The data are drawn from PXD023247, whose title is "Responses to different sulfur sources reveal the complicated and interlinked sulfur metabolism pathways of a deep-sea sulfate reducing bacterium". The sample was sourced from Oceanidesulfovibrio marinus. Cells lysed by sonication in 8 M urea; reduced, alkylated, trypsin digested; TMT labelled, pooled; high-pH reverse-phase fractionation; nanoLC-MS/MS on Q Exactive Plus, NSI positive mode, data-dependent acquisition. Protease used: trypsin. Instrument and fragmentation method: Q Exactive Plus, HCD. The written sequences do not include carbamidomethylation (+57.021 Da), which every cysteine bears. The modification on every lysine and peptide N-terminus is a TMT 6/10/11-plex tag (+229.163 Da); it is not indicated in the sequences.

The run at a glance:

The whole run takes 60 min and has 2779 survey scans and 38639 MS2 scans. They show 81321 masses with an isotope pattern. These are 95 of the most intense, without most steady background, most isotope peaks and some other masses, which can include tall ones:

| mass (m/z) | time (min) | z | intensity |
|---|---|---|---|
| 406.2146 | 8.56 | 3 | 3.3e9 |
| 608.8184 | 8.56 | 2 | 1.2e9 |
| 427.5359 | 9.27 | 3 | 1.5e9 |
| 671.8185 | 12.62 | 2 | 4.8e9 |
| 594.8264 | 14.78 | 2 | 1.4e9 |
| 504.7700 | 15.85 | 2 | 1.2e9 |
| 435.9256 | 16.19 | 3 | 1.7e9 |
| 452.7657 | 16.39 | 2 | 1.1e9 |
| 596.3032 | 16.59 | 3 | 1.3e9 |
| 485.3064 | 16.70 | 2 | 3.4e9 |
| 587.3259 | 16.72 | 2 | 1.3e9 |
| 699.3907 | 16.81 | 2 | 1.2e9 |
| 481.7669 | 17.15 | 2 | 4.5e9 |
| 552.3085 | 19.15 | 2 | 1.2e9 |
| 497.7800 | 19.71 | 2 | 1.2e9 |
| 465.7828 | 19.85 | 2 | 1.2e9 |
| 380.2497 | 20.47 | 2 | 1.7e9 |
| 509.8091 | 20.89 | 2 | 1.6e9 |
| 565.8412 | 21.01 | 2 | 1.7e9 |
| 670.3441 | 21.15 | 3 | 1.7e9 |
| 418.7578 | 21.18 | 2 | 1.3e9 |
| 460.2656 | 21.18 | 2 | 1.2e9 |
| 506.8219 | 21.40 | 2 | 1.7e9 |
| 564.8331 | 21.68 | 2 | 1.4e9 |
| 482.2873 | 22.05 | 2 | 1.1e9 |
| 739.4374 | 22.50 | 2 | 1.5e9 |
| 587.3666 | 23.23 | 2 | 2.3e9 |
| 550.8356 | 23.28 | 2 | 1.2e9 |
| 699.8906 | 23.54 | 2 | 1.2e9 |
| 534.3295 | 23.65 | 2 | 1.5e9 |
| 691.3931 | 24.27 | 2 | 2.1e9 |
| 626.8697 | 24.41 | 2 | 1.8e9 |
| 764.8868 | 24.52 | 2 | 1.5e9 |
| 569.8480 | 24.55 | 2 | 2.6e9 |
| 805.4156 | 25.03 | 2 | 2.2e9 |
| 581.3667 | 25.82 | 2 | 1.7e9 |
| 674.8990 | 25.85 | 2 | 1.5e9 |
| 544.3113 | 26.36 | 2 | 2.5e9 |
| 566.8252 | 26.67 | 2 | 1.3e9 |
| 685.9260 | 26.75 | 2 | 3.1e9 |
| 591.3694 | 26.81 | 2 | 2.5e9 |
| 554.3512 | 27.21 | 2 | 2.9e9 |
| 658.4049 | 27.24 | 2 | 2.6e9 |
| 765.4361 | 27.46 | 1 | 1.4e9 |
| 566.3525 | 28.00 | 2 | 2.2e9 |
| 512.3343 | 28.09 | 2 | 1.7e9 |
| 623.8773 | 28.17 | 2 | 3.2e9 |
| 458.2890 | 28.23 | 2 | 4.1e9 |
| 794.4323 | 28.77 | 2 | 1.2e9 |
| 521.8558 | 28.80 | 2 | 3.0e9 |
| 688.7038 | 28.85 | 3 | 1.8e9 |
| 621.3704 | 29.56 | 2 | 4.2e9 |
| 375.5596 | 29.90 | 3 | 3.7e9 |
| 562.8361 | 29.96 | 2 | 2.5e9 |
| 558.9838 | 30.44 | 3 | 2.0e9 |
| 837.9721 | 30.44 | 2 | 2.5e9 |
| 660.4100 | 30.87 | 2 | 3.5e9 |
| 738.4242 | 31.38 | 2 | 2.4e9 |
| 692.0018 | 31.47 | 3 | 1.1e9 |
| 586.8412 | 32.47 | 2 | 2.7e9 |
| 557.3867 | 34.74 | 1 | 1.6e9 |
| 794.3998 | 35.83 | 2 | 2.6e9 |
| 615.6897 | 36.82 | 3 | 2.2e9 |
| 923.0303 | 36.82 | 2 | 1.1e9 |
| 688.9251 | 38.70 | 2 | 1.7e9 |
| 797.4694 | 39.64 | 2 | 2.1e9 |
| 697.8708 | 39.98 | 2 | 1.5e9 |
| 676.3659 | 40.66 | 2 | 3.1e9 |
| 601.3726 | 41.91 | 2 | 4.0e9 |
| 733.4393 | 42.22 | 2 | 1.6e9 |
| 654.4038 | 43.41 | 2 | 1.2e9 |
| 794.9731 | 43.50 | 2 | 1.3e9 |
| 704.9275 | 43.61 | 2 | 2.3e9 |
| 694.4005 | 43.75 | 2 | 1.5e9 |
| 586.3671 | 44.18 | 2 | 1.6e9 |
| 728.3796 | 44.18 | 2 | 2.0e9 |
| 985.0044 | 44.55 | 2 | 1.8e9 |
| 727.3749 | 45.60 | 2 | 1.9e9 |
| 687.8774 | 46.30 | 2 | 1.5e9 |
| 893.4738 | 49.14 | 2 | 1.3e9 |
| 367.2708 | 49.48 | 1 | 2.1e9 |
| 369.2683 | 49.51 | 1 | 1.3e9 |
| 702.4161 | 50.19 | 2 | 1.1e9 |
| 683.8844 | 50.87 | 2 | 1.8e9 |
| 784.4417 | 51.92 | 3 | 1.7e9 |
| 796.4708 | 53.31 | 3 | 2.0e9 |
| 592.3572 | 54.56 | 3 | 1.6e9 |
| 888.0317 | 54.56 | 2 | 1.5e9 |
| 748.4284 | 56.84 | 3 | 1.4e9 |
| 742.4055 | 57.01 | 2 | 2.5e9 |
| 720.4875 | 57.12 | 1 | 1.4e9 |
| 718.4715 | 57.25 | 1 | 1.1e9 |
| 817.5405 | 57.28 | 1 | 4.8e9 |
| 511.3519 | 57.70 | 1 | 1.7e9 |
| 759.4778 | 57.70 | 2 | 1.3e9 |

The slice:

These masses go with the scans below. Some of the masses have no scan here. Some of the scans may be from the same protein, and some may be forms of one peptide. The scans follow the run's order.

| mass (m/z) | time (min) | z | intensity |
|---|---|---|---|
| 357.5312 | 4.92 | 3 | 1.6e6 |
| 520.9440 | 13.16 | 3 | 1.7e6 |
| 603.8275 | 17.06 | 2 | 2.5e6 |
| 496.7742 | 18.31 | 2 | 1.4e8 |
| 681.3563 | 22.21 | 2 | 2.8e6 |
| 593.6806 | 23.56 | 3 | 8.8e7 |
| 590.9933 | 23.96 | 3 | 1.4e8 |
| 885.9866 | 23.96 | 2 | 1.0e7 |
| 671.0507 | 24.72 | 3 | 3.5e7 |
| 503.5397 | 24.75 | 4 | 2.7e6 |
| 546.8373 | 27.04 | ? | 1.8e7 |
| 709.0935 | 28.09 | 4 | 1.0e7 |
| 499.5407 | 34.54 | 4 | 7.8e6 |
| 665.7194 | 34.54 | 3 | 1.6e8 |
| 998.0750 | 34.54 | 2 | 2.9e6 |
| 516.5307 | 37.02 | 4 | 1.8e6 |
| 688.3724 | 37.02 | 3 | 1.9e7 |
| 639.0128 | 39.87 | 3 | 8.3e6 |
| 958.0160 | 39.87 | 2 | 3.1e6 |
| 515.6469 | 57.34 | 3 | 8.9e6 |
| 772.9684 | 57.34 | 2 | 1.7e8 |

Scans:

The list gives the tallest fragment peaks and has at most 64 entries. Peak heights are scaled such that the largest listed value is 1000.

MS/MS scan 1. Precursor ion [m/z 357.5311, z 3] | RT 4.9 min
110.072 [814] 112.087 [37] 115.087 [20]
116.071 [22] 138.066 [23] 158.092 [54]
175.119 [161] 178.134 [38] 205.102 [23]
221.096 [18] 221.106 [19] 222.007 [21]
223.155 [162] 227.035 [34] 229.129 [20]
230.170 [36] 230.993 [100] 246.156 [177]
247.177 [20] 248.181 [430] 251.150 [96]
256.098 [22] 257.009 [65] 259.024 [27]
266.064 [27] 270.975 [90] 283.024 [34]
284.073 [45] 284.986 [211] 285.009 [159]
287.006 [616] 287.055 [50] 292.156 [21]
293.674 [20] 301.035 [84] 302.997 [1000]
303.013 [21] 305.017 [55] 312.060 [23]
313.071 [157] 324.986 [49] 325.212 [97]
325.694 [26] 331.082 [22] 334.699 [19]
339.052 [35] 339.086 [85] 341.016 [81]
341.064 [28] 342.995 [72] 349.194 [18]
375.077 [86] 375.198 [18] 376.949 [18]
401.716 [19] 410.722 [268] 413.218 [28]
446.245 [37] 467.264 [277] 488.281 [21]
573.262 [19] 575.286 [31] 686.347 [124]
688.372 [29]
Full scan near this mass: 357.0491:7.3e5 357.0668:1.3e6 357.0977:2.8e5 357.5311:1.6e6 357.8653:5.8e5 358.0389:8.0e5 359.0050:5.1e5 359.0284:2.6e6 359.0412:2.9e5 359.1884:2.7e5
ID: unidentified

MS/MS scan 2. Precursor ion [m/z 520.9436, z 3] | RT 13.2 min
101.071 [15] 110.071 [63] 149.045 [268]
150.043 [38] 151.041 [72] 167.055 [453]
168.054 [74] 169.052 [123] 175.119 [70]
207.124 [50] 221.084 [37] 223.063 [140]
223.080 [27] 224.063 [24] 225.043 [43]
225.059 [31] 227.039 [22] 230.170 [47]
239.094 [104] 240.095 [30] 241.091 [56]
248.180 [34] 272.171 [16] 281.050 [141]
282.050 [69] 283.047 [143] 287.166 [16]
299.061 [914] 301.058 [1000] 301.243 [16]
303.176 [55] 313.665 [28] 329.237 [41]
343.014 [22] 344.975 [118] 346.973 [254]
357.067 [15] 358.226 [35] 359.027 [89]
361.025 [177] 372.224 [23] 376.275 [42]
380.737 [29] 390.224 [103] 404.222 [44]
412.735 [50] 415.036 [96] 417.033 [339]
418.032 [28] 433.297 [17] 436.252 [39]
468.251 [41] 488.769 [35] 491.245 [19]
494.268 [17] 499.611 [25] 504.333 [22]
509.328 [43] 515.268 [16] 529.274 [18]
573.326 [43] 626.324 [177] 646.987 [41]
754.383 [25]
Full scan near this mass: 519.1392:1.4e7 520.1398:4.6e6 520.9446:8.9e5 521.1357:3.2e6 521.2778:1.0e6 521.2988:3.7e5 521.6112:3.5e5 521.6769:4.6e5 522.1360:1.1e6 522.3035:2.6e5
ID: VPM(+15.99)PHQPPEQR [90%]
From: NADPH-dependent glutamate synthase (gltA, A0ABX6NG49)
Peak assignments: 101.071 (imm(Q)), 110.071 (imm(H)), 175.119 (y1), 230.170 (tag ion), 301.243 (a1), 303.176 (y2), 313.665 (y5++), 329.237 (b1), 404.222 (b5++), 468.251 (b6++), 499.611 (precursor-CH4SO+++), 509.328 (b3-CH4SO), 515.268 (precursor-NH3+++), 529.274 (y4), 573.326 (b3), 626.324 (y5), 754.383 (y6)

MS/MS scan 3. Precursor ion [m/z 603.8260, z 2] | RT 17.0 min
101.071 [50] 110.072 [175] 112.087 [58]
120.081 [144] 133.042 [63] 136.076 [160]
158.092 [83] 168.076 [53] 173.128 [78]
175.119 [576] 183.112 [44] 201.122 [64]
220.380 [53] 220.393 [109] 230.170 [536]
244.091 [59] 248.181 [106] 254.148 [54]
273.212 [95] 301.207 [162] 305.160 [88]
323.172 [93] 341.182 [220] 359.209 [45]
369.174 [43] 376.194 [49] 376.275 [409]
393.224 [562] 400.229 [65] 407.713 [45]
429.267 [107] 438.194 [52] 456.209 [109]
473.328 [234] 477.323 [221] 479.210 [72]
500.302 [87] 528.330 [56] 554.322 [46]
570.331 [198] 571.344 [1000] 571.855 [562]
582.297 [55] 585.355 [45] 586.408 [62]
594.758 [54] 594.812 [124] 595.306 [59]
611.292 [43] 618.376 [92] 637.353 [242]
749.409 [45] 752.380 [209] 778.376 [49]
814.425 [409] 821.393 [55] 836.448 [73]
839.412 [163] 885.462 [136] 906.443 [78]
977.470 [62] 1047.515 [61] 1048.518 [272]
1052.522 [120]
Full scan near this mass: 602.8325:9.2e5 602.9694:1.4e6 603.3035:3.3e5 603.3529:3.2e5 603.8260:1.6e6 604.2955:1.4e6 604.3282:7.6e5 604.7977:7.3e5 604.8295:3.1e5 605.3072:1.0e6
ID: AQAAQDAFR [99%]
From: CoA protein activase (DQK91_20115, A0A6P1ZAP5)
Peak assignments: 101.071 (imm(Q)), 112.087 (imm(R-NH3)), 120.081 (imm(F)), 158.092 (y1-NH3), 175.119 (y1), 230.170 (tag ion), 244.091 (internal QD), 273.212 (a1), 301.207 (b1), 305.160 (y2-NH3), 376.194 (y3-NH3), 393.224 (y3), 429.267 (b2), 500.302 (b3), 571.344 (b4), 595.306 (precursor-NH3++), 814.425 (b6), 885.462 (b7), 906.443 (y8)

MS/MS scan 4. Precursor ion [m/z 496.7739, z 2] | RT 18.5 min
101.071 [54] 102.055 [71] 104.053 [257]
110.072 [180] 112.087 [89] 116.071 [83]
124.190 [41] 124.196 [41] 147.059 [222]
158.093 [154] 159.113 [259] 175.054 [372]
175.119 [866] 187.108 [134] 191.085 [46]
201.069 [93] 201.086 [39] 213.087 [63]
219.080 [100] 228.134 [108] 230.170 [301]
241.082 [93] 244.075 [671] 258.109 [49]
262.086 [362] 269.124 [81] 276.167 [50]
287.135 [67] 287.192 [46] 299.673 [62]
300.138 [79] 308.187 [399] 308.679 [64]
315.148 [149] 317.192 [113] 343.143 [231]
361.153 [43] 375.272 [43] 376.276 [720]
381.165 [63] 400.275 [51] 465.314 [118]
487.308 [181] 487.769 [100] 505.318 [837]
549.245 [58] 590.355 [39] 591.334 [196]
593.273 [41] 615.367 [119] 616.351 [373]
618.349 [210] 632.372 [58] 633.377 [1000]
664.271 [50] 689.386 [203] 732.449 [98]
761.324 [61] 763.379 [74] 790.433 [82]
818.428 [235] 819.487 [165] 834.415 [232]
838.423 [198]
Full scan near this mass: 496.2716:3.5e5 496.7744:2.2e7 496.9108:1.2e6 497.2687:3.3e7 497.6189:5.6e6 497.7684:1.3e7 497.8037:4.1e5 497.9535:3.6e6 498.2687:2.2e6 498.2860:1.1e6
ID: GLSMAER [98%]
From: CoA protein activase (DQK91_20115, A0A6P1ZAP5)
Peak assignments: 102.055 (imm(E)), 104.053 (imm(M)), 112.087 (imm(R-NH3)), 158.093 (y1-NH3), 175.119 (y1), 230.170 (tag ion), 287.135 (y2-NH3), 287.192 (b1), 400.275 (b2), 487.308 (b3), 487.769 (precursor-H2O++), 590.355 (a4), 593.273 (y5), 618.349 (b4), 689.386 (b5), 790.433 (a6), 818.428 (b6)

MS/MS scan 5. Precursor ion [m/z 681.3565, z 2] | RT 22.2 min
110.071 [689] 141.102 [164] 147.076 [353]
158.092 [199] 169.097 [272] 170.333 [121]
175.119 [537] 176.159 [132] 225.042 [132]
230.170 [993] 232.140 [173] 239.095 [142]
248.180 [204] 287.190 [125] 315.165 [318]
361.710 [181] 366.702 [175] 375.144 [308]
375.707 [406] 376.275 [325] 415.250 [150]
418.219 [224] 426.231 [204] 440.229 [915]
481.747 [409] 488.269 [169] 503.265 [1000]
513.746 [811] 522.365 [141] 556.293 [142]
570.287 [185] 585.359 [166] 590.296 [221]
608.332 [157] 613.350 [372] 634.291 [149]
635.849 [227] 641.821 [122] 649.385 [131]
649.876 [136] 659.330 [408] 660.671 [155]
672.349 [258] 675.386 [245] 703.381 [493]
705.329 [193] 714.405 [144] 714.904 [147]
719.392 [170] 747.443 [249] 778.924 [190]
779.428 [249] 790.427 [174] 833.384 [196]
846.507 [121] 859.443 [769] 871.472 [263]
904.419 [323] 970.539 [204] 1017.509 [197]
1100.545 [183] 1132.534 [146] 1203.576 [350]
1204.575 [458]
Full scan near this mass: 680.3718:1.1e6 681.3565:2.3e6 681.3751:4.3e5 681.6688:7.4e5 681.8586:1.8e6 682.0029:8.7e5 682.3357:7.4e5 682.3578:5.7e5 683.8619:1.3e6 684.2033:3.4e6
ID: GTN(+0.98)SLPAVCGR [99%]
From: NADPH-dependent glutamate synthase (gltA, A0ABX6NG49)
Peak assignments: 158.092 (y1-NH3), 175.119 (y1), 230.170 (tag ion), 232.140 (y2), 287.190 (b1), 375.144 (y3-NH3), 503.265 (b3), 590.296 (b4), 659.330 (y6), 672.349 (precursor-H2O++), 675.386 (a5), 703.381 (b5), 859.443 (y8), 871.472 (b7), 970.539 (b8)

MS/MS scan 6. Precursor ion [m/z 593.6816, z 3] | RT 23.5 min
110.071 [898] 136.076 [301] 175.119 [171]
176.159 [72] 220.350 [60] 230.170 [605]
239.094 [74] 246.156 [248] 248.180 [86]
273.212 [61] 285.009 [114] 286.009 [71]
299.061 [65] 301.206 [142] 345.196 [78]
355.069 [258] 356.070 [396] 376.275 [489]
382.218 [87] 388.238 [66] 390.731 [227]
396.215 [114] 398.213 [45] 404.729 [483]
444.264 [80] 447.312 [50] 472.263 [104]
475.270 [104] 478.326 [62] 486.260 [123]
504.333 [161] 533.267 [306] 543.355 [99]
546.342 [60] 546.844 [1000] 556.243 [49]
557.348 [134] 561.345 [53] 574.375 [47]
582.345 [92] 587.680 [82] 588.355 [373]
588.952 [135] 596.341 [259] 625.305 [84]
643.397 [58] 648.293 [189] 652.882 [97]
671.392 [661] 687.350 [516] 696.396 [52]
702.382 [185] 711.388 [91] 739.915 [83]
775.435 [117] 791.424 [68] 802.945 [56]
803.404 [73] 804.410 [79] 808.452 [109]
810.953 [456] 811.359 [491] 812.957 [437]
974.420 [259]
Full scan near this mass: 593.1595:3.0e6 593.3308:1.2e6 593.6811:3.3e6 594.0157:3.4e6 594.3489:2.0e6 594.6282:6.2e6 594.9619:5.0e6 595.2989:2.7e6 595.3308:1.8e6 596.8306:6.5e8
ID: ASSPDFKPDK [99%]
From: CoA protein activase (DQK91_20115, A0A6P1ZAP5)
Peak assignments: 230.170 (tag ion), 246.156 (y2++), 273.212 (a1), 301.206 (b1), 376.275 (y1), 388.238 (b2), 475.270 (b3), 546.844 (y5++), 587.680 (precursor-H2O+++), 588.355 (y3), 596.341 (b7++), 652.882 (y7++), 687.350 (b5), 696.396 (y8++), 702.382 (b9++), 739.915 (y9++)
Likely co-fragmented peptide: DVLNHYYDTGEAR [z=3] - 175.119 (y1), 444.264 (b2), 533.267 (y5), 557.348 (b3), 648.293 (y6), 671.392 (b4), 808.452 (b5), 811.359 (y7), 974.420 (y8)

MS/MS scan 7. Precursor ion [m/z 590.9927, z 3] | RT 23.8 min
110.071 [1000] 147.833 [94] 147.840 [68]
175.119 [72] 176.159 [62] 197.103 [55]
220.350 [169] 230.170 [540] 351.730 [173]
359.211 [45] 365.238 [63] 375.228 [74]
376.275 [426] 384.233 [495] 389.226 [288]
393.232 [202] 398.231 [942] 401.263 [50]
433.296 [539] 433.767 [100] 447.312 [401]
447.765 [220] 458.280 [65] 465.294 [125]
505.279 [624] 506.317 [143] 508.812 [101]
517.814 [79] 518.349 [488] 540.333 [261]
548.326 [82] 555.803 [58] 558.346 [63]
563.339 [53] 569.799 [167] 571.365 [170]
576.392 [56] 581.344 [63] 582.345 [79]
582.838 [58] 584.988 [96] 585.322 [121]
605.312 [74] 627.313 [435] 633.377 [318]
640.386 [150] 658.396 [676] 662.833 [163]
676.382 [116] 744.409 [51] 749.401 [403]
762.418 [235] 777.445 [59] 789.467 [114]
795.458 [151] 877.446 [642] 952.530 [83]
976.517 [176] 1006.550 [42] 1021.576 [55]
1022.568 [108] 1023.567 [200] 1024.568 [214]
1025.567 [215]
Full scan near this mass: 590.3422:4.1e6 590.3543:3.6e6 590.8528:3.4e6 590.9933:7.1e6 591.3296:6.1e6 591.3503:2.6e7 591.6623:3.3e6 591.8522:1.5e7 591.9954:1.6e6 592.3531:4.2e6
ID: EVLSHVDEDAAK [99%]
From: CoA protein activase (DQK91_20115, A0A6P1ZAP5)
Peak assignments: 110.071 (imm(H)), 230.170 (tag ion), 359.211 (b1), 376.275 (y1), 389.226 (b5-H2O++), 398.231 (b5++), 447.312 (y2), 447.765 (b6++), 458.280 (b2), 505.279 (b7++), 518.349 (y3), 569.799 (b8++), 571.365 (b3), 584.988 (precursor-H2O+++), 585.322 (precursor-NH3+++), 627.313 (b9++), 633.377 (y4), 640.386 (b4-H2O), 658.396 (b4), 662.833 (b10++), 744.409 (y5-H2O), 762.418 (y5), 777.445 (b5-H2O), 795.458 (b5), 877.446 (y6), 976.517 (y7)

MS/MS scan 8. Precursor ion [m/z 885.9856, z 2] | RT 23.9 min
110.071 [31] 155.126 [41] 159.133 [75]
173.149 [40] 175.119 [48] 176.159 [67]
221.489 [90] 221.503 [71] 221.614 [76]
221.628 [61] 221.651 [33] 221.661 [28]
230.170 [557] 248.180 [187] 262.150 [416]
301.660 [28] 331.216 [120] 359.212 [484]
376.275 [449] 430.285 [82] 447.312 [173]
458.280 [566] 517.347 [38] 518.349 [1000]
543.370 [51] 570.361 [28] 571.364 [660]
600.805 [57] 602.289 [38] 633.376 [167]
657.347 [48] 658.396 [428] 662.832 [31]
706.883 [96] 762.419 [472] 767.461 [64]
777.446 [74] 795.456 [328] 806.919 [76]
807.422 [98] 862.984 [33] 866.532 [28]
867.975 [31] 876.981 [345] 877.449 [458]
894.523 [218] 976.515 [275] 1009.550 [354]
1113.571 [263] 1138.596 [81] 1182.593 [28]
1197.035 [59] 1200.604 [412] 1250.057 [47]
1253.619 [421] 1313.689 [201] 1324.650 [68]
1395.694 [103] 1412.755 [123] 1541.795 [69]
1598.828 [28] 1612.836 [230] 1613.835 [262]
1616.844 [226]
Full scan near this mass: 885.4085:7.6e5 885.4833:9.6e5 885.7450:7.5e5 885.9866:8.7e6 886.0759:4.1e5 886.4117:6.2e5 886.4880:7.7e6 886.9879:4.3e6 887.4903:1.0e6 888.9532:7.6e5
The same neutral mass as scan 7, at another charge and at about the same time. Recurring here: scan 7's b10++, y1, y2, y3, y4, y5, y6 and y7.
ID: EVLSHVDEDAAK [99%]
From: CoA protein activase (DQK91_20115, A0A6P1ZAP5)
Peak assignments: 110.071 (imm(H)), 230.170 (tag ion), 331.216 (a1), 359.212 (b1), 376.275 (y1), 430.285 (a2), 447.312 (y2), 458.280 (b2), 518.349 (y3), 543.370 (a3), 571.364 (b3), 600.805 (y9++), 633.376 (y4), 657.347 (y10++), 658.396 (b4), 662.832 (b10++), 706.883 (y11++), 762.419 (y5), 767.461 (a5), 777.446 (b5-H2O), 795.456 (b5), 866.532 (a6), 876.981 (precursor-H2O++), 877.449 (y6), 894.523 (b6), 976.515 (y7), 1009.550 (b7), 1113.571 (y8), 1138.596 (b8), 1182.593 (y9-H2O), 1200.604 (y9), 1253.619 (b9), 1313.689 (y10), 1324.650 (b10), 1395.694 (b11), 1412.755 (y11)

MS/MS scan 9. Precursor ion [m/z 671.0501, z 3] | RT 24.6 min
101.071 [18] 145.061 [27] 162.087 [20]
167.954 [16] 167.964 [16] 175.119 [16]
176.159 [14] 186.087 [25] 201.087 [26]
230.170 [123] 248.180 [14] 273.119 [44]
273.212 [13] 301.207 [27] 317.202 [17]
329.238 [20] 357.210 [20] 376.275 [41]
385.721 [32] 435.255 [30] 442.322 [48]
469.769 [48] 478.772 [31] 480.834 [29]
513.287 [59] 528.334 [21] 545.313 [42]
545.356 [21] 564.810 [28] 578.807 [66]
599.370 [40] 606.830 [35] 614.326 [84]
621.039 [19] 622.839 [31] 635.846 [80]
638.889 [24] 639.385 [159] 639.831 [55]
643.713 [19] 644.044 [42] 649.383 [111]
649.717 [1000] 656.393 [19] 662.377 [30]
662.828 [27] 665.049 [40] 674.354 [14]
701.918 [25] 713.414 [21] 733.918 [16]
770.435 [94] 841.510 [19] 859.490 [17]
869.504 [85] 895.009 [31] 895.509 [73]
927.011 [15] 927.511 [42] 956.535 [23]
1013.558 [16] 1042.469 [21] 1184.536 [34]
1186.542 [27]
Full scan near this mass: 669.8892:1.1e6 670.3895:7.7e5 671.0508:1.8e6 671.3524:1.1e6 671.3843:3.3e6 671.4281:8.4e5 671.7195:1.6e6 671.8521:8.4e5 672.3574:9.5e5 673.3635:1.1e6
ID: SIDEM(+15.99)TENLKK [90%]
From: Uncharacterized protein (DQK91_00870, A0A6P1ZKN8)
Peak assignments: 230.170 (tag ion), 317.202 (b1), 376.275 (y1), 480.834 (y4++), 545.313 (b3), 545.356 (y5++), 649.717 (precursor-CH4SO+++), 665.049 (precursor-H2O+++), 674.354 (b4), 701.918 (y8-CH4SO++), 733.918 (y8++)

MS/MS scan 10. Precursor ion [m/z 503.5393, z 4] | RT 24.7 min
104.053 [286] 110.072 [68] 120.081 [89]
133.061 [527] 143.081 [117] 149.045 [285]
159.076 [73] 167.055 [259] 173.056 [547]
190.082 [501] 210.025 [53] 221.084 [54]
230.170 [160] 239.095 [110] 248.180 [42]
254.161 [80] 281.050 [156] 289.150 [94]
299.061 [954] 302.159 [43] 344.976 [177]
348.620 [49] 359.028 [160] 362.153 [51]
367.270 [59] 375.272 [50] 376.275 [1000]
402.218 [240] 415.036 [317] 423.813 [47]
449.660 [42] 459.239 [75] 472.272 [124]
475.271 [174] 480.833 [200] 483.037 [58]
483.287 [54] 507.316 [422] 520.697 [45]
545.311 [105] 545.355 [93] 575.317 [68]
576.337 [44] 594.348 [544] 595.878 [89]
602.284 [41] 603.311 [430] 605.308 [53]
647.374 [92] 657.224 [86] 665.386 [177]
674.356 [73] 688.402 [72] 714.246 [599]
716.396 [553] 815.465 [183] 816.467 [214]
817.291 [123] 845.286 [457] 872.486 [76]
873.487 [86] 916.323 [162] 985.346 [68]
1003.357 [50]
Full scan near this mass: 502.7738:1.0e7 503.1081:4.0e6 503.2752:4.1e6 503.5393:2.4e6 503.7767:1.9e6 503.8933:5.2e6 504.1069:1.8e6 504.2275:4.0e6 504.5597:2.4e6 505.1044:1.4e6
The same neutral mass as scan 9, at another charge and at about the same time. Recurring here: that scan's b3, b4, y1, y4++ and y5++.
ID: SIDEM(+15.99)TENLKK [99%]
From: Uncharacterized protein (DQK91_00870, A0A6P1ZKN8)
Peak assignments: 104.053 (imm(M)), 230.170 (tag ion), 367.270 (y2++), 376.275 (y1), 423.813 (y3++), 480.833 (y4++), 545.311 (b3), 545.355 (y5++), 595.878 (y6++), 674.356 (b4)

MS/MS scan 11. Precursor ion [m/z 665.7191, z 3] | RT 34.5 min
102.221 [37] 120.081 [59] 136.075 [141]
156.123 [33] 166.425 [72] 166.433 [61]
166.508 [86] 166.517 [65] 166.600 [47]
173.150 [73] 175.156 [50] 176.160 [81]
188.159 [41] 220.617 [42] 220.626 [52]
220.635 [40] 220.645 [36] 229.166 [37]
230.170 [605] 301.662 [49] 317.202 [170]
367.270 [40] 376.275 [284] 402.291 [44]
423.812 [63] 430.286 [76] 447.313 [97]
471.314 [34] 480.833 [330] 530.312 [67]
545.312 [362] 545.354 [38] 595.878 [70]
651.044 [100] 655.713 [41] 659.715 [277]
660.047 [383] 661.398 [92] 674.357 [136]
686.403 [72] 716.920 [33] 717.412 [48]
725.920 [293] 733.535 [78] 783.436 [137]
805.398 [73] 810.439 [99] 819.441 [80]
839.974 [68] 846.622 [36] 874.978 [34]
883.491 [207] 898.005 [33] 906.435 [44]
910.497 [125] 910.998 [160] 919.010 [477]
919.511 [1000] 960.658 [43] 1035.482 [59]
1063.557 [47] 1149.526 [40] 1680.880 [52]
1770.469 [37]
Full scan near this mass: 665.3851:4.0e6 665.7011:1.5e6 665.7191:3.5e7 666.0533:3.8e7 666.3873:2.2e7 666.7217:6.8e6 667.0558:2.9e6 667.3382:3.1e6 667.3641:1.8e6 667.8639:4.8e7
Against scan 10, the neutral mass is about 15.99 Da lighter. The peaks in common include that scan's b3, b4, y1, y2++, y3++, y4++, y5++ and y6++.
ID: SIDEMTENLKK [99%]
From: Uncharacterized protein (DQK91_00870, A0A6P1ZKN8)
Peak assignments: 230.170 (tag ion), 317.202 (b1), 367.270 (y2++), 376.275 (y1), 402.291 (a2), 423.812 (y3++), 430.286 (b2), 480.833 (y4++), 545.312 (b3), 545.354 (y5++), 595.878 (y6++), 659.715 (precursor-H2O+++), 660.047 (precursor-NH3+++), 661.398 (y7++), 674.357 (b4), 716.920 (y8-H2O++), 717.412 (y8-NH3++), 725.920 (y8++), 733.535 (y2), 783.436 (y9++), 805.398 (b5), 810.439 (b10++), 839.974 (y10++), 846.622 (y3), 906.435 (b6), 960.658 (y4), 1035.482 (b7), 1149.526 (b8)
Likely co-fragmented peptide: VAASQYVDLNEEAK [z=3] - 447.313 (y2), 471.314 (b3), 686.403 (b5), 819.441 (y5), 1063.557 (b8)

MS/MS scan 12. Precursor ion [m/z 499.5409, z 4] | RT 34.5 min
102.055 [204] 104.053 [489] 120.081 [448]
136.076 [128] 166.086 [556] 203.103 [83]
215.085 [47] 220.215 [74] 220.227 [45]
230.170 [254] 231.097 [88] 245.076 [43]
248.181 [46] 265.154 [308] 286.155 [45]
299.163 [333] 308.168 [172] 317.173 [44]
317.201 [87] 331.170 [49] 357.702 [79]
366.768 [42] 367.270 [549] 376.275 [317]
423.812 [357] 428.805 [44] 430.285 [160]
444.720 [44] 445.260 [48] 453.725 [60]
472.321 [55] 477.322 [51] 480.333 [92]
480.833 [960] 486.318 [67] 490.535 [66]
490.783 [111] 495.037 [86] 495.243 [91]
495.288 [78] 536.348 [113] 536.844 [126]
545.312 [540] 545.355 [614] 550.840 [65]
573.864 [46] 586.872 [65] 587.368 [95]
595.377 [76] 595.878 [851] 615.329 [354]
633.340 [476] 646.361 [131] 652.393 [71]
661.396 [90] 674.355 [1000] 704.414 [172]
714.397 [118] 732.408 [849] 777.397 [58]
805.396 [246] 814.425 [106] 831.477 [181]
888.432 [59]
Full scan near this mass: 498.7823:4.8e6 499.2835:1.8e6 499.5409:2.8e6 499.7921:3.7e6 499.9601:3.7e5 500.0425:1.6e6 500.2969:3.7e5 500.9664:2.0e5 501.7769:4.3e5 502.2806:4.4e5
The same neutral mass as scan 11, at another charge and at about the same time. Shared peaks include that scan's b5, y1, y2++, y3++, y4++, y5++, y6++ and y7++.
ID: SIDEMTENLKK [99%]
From: Uncharacterized protein (DQK91_00870, A0A6P1ZKN8)
Peak assignments: 102.055 (imm(E)), 104.053 (imm(M)), 203.103 (internal TE-CO), 230.170 (tag ion), 231.097 (internal TE), 245.076 (internal DE), 317.201 (b1), 367.270 (y2++), 376.275 (y1), 423.812 (y3++), 430.285 (b2), 472.321 (y4-NH3++), 480.833 (y4++), 495.037 (precursor-H2O++++), 495.288 (precursor-NH3++++), 536.348 (y5-H2O++), 536.844 (y5-NH3++), 545.312 (b3), 545.355 (y5++), 586.872 (y6-H2O++), 587.368 (y6-NH3++), 595.878 (y6++), 646.361 (a4), 652.393 (y7-H2O++), 661.396 (y7++), 674.355 (b4), 777.397 (a5), 805.396 (b5), 888.432 (b6-H2O)

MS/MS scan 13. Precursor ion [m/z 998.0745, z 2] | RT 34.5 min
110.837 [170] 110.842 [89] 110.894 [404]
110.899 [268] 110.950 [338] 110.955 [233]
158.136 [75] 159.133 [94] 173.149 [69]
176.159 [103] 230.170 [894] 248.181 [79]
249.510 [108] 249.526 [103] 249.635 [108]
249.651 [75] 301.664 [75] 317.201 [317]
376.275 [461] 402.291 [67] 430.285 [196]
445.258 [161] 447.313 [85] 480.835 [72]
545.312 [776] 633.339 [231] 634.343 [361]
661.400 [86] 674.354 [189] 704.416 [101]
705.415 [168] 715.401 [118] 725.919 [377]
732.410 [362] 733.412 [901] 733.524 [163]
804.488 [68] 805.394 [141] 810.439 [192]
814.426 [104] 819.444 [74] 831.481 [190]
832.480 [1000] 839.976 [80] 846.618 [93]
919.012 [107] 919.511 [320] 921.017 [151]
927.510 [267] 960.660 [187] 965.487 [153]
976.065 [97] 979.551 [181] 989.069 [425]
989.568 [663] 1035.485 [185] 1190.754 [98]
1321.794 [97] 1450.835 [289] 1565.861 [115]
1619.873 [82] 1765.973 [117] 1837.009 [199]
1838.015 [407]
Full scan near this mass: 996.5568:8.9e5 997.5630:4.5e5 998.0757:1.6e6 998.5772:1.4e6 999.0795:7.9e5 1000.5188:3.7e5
The same neutral mass as scan 12, in a different charge state and at about the same time. Recurring here: scan 12's b1, b2, b3, b4, b5, y1 and y7++.
ID: SIDEMTENLKK [99%]
From: Uncharacterized protein (DQK91_00870, A0A6P1ZKN8)
Peak assignments: 230.170 (tag ion), 317.201 (b1), 376.275 (y1), 402.291 (a2), 430.285 (b2), 545.312 (b3), 661.400 (y7++), 674.354 (b4), 725.919 (y8++), 805.394 (b5), 810.439 (b10++), 839.976 (y10++), 846.618 (y3), 960.660 (y4), 989.069 (precursor-H2O++), 989.568 (precursor-NH3++), 1035.485 (b7), 1190.754 (y6), 1321.794 (y7), 1450.835 (y8), 1565.861 (y9), 1619.873 (b10)

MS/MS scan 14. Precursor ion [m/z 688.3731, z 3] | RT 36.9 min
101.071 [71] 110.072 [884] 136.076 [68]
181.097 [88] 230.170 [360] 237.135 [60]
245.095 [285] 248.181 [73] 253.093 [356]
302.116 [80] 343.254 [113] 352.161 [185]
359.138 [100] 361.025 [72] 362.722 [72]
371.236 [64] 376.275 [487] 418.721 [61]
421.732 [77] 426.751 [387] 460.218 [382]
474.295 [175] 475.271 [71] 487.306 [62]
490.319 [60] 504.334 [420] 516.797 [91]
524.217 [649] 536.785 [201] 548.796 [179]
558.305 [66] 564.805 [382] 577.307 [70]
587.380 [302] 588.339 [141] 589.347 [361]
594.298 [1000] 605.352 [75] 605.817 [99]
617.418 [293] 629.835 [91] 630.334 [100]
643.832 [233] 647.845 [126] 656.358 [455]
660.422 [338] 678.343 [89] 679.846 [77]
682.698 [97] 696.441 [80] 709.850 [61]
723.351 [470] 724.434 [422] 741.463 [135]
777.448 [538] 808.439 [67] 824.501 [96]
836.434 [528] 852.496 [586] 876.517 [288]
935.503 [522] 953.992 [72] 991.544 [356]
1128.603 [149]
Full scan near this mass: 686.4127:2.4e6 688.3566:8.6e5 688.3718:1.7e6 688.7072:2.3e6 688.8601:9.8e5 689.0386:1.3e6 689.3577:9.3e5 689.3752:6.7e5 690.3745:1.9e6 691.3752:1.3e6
ID: SYDQIVHDVCLQK [99%]
From: 1-deoxy-D-xylulose-5-phosphate synthase (dxs, A0ABX6NLU3)
Peak assignments: 101.071 (imm(Q)), 110.072 (imm(H)), 136.076 (imm(Y)), 230.170 (tag ion), 237.135 (internal VH), 253.093 (internal HD), 352.161 (internal VHD), 376.275 (y1), 487.306 (y2-NH3), 504.334 (y2), 536.785 (b7++), 564.805 (y7++), 594.298 (b8++), 617.418 (y3), 643.832 (b9++), 682.698 (precursor-NH3+++), 723.351 (b4), 777.448 (y4), 808.439 (a5), 836.434 (b5), 876.517 (y5), 935.503 (b6), 991.544 (y6), 1128.603 (y7)

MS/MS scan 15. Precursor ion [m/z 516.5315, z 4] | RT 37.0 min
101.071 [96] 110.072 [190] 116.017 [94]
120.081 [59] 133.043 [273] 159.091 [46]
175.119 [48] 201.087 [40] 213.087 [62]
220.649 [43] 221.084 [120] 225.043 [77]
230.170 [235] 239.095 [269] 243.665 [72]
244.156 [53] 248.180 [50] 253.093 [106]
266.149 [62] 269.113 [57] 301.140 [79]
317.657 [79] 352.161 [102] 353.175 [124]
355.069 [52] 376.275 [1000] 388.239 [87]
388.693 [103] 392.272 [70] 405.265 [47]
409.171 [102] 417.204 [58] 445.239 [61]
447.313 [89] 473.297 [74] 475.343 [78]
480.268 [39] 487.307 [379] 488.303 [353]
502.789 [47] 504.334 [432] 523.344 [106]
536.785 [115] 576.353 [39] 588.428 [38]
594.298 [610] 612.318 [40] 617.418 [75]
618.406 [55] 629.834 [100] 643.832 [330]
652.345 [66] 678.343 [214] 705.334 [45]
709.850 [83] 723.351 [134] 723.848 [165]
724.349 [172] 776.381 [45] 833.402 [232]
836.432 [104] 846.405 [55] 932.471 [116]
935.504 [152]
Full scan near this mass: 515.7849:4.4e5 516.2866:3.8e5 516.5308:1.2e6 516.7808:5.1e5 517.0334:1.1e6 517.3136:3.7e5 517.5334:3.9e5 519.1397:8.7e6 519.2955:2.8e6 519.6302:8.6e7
Same neutral mass as scan 14, in a different charge state and at about the same time. Shared peaks include that scan's b5, b6, b7++, b8++, b9++, y1, y2 and y3.
ID: SYDQIVHDVCLQK [99%]
From: 1-deoxy-D-xylulose-5-phosphate synthase (dxs, A0ABX6NLU3)
Peak assignments: 101.071 (imm(Q)), 110.072 (imm(H)), 133.043 (imm(C(cam))), 230.170 (tag ion), 244.156 (y2-NH3++), 253.093 (internal HD), 352.161 (internal VHD), 376.275 (y1), 480.268 (b2), 487.307 (y2-NH3), 504.334 (y2), 536.785 (b7++), 594.298 (b8++), 617.418 (y3), 643.832 (b9++), 705.334 (b4-H2O), 723.351 (b4), 723.848 (b10++), 724.349 (b10++ isotope), 836.432 (b5), 935.504 (b6)

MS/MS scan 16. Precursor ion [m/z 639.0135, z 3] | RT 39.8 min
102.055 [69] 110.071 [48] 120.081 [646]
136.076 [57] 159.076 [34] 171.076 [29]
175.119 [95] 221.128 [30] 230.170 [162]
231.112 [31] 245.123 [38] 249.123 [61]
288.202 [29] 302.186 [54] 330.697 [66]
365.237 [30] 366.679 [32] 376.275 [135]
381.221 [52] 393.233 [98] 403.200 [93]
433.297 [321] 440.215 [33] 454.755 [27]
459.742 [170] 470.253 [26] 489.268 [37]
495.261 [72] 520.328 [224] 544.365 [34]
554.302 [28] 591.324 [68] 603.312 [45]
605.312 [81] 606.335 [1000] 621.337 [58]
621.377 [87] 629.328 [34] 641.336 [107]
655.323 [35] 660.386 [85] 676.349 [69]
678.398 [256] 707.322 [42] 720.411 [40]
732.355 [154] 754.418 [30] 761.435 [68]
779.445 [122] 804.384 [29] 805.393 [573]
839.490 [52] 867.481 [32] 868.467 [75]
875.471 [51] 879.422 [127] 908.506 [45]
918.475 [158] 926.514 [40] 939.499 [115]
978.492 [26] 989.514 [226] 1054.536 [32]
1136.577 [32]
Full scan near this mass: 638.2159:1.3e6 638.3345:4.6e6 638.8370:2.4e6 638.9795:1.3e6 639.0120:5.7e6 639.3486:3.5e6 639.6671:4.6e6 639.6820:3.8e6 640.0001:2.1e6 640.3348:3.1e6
ID: YPDAELAFTGTSGK [99%]
From: CoA protein activase (DQK91_20115, A0A6P1ZAP5)
Peak assignments: 102.055 (imm(E)), 120.081 (imm(F)), 136.076 (imm(Y)), 159.076 (internal TG), 221.128 (internal FT-CO), 230.170 (tag ion), 231.112 (internal FT-H2O), 249.123 (internal FT), 302.186 (y4-H2O++), 330.697 (y5-H2O++), 365.237 (a1), 376.275 (y1), 381.221 (y6-H2O++), 393.233 (b1), 433.297 (y2), 454.755 (y7-H2O++), 520.328 (y3), 605.312 (b3), 621.377 (y4), 660.386 (y5-H2O), 676.349 (b4), 678.398 (y5), 761.435 (y6-H2O), 779.445 (y6), 805.393 (b5), 908.506 (y7-H2O), 918.475 (b6), 926.514 (y7), 989.514 (b7), 1136.577 (b8)
Likely co-fragmented peptide: MQNEFVANISHELR [z=3] - 175.119 (y1), 288.202 (y2), 489.268 (b2), 554.302 (y4), 603.312 (b3), 641.336 (y5), 732.355 (b4), 754.418 (y6), 868.467 (y7), 879.422 (b5), 939.499 (y8), 978.492 (b6)

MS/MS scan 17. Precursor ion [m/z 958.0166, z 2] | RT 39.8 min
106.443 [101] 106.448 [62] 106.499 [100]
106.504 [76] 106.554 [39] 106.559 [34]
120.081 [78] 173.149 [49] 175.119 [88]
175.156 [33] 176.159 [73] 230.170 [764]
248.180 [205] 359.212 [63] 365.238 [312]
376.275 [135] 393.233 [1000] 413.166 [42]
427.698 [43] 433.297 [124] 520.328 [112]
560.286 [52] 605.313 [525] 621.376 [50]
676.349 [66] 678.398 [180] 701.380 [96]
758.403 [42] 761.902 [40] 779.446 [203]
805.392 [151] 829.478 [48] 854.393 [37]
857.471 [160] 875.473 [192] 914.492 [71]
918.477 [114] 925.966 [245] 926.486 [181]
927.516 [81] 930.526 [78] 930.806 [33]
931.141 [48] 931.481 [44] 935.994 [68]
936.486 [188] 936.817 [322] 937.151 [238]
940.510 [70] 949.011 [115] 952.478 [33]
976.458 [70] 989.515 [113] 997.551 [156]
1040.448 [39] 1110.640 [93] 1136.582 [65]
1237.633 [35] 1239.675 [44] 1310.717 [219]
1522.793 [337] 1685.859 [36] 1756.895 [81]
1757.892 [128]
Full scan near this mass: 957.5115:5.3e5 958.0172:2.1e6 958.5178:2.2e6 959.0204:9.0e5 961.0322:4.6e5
Same neutral mass as scan 16, at another charge and at about the same time. Recurring here: scan 16's b7, b8, y1, y2, y3, y4, y5 and y6.
ID: YPDAELAFTGTSGK [99%]
From: CoA protein activase (DQK91_20115, A0A6P1ZAP5)
Peak assignments: 120.081 (imm(F)), 230.170 (tag ion), 365.238 (a1), 376.275 (y1), 393.233 (b1), 413.166 (internal PDAE), 433.297 (y2), 520.328 (y3), 605.313 (b3), 621.376 (y4), 676.349 (b4), 678.398 (y5), 761.902 (y13++), 779.446 (y6), 805.392 (b5), 918.477 (b6), 949.011 (precursor-H2O++), 989.515 (b7), 997.551 (y8), 1110.640 (y9), 1136.582 (b8), 1237.633 (b9), 1239.675 (y10), 1310.717 (y11), 1522.793 (y13)

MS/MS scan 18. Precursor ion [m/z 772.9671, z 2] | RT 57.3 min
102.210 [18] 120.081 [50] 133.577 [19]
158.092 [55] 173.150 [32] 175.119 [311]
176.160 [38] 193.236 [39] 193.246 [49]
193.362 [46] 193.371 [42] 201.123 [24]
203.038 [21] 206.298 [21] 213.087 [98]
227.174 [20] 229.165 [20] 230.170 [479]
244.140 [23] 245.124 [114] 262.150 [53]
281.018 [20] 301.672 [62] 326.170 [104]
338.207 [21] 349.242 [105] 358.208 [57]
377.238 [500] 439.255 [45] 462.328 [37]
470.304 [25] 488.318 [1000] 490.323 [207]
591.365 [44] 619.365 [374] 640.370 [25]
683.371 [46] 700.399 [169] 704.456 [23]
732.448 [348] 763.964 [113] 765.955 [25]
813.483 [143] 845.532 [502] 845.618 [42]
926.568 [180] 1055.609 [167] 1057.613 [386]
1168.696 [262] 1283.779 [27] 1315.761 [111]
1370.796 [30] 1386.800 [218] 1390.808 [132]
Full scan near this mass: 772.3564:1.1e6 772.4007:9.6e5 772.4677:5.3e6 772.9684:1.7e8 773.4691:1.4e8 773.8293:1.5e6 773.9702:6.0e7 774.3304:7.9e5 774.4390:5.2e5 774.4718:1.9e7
ID: FLEILPDLLSR [99%]
From: CoA protein activase (DQK91_20115, A0A6P1ZAP5)
Peak assignments: 120.081 (imm(F)), 158.092 (y1-NH3), 175.119 (y1), 201.123 (internal LS), 213.087 (internal PD), 227.174 (internal IL), 230.170 (tag ion), 244.140 (y2-H2O), 245.124 (y2-NH3), 262.150 (y2), 326.170 (internal LPD), 349.242 (a1), 358.208 (y3-NH3), 377.238 (b1), 439.255 (internal ILPD), 462.328 (a2), 470.304 (y4-H2O), 488.318 (y4), 490.323 (b2), 591.365 (a3), 619.365 (b3), 683.371 (y6-NH3), 700.399 (y6), 704.456 (a4), 732.448 (b4), 763.964 (precursor-H2O++), 813.483 (y7), 845.532 (b5), 926.568 (y8), 1055.609 (y9), 1057.613 (b7), 1168.696 (y10), 1283.779 (b9)

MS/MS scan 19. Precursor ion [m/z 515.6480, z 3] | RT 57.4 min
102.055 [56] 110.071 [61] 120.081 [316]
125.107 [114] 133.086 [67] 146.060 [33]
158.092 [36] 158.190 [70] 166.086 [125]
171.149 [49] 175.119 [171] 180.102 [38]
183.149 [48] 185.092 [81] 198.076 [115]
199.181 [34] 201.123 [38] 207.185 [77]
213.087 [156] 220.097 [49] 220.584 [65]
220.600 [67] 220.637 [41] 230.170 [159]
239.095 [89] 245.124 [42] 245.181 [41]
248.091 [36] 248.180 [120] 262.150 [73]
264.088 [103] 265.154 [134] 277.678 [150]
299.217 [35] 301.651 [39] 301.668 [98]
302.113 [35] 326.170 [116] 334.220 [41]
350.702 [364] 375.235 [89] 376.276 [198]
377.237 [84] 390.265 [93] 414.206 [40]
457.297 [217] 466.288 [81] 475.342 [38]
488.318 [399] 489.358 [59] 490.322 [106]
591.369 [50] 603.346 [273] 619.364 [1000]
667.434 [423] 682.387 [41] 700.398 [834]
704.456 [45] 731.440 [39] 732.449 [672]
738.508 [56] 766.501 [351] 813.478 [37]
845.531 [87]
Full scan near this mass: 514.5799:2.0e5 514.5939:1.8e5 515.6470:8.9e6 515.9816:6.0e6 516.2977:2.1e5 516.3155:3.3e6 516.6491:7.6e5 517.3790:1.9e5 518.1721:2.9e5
Same neutral mass as scan 18, in a different charge state and at about the same time. Recurring here: scan 18's b3, b4, b5, y1, y2, y4, y6 and y7.
ID: FLEILPDLLSR [99%]
From: CoA protein activase (DQK91_20115, A0A6P1ZAP5)
Peak assignments: 102.055 (imm(E)), 120.081 (imm(F)), 158.092 (y1-NH3), 175.119 (y1), 185.092 (internal PD-CO), 201.123 (internal LS), 213.087 (internal PD), 230.170 (tag ion), 245.124 (y2-NH3), 262.150 (y2), 326.170 (internal LPD), 350.702 (y6++), 375.235 (y3), 377.237 (b1), 488.318 (y4), 490.322 (b2), 591.369 (a3), 603.346 (y5), 619.364 (b3), 682.387 (y6-H2O), 700.398 (y6), 704.456 (a4), 732.449 (b4), 813.478 (y7), 845.531 (b5)

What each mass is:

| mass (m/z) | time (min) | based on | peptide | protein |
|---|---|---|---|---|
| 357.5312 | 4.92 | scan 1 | unknown | - |
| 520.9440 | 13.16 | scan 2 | VPM(+15.99)PHQPPEQR | gltA |
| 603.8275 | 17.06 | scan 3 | AQAAQDAFR | CoA protein activase (A0A6P1ZAP5) |
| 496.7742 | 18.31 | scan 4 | GLSMAER | CoA protein activase (A0A6P1ZAP5) |
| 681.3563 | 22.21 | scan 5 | GTN(+0.98)SLPAVCGR | gltA |
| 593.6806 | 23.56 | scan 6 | ASSPDFKPDK | CoA protein activase (A0A6P1ZAP5) |
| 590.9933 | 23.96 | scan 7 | EVLSHVDEDAAK | CoA protein activase (A0A6P1ZAP5) |
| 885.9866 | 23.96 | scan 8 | EVLSHVDEDAAK | CoA protein activase (A0A6P1ZAP5) |
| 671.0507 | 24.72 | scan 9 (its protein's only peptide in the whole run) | SIDEM(+15.99)TENLKK | Uncharacterized protein (A0A6P1ZKN8) (rests on one peptide) |
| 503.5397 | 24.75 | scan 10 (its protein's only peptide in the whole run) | SIDEM(+15.99)TENLKK | Uncharacterized protein (A0A6P1ZKN8) (rests on one peptide) |
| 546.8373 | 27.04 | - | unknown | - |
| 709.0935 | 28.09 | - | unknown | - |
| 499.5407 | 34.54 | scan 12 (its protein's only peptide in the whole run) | SIDEMTENLKK | Uncharacterized protein (A0A6P1ZKN8) (rests on one peptide) |
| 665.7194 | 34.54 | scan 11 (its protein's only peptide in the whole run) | SIDEMTENLKK | Uncharacterized protein (A0A6P1ZKN8) (rests on one peptide) |
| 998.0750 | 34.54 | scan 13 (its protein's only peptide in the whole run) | SIDEMTENLKK | Uncharacterized protein (A0A6P1ZKN8) (rests on one peptide) |
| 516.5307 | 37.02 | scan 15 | SYDQIVHDVCLQK | dxs |
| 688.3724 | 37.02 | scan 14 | SYDQIVHDVCLQK | dxs |
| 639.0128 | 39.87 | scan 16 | YPDAELAFTGTSGK | CoA protein activase (A0A6P1ZAP5) |
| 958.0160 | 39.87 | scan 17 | YPDAELAFTGTSGK | CoA protein activase (A0A6P1ZAP5) |
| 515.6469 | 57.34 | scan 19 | FLEILPDLLSR | CoA protein activase (A0A6P1ZAP5) |
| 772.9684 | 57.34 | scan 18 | FLEILPDLLSR | CoA protein activase (A0A6P1ZAP5) |

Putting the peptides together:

- Scans 2 and 5: 2 peptides of NADPH-dependent glutamate synthase (gltA, A0ABX6NG49). These scans cover residues 296-306 and 368-378 of its 757 residues.
- Scans 3, 4, 6, 7, 8, 16, 17, 18 and 19: 6 peptides of CoA protein activase (DQK91_20115, A0A6P1ZAP5). These scans cover residues 41-65, 599-605, 844-852, 861-872 and 1100-1109 of its 1433 residues.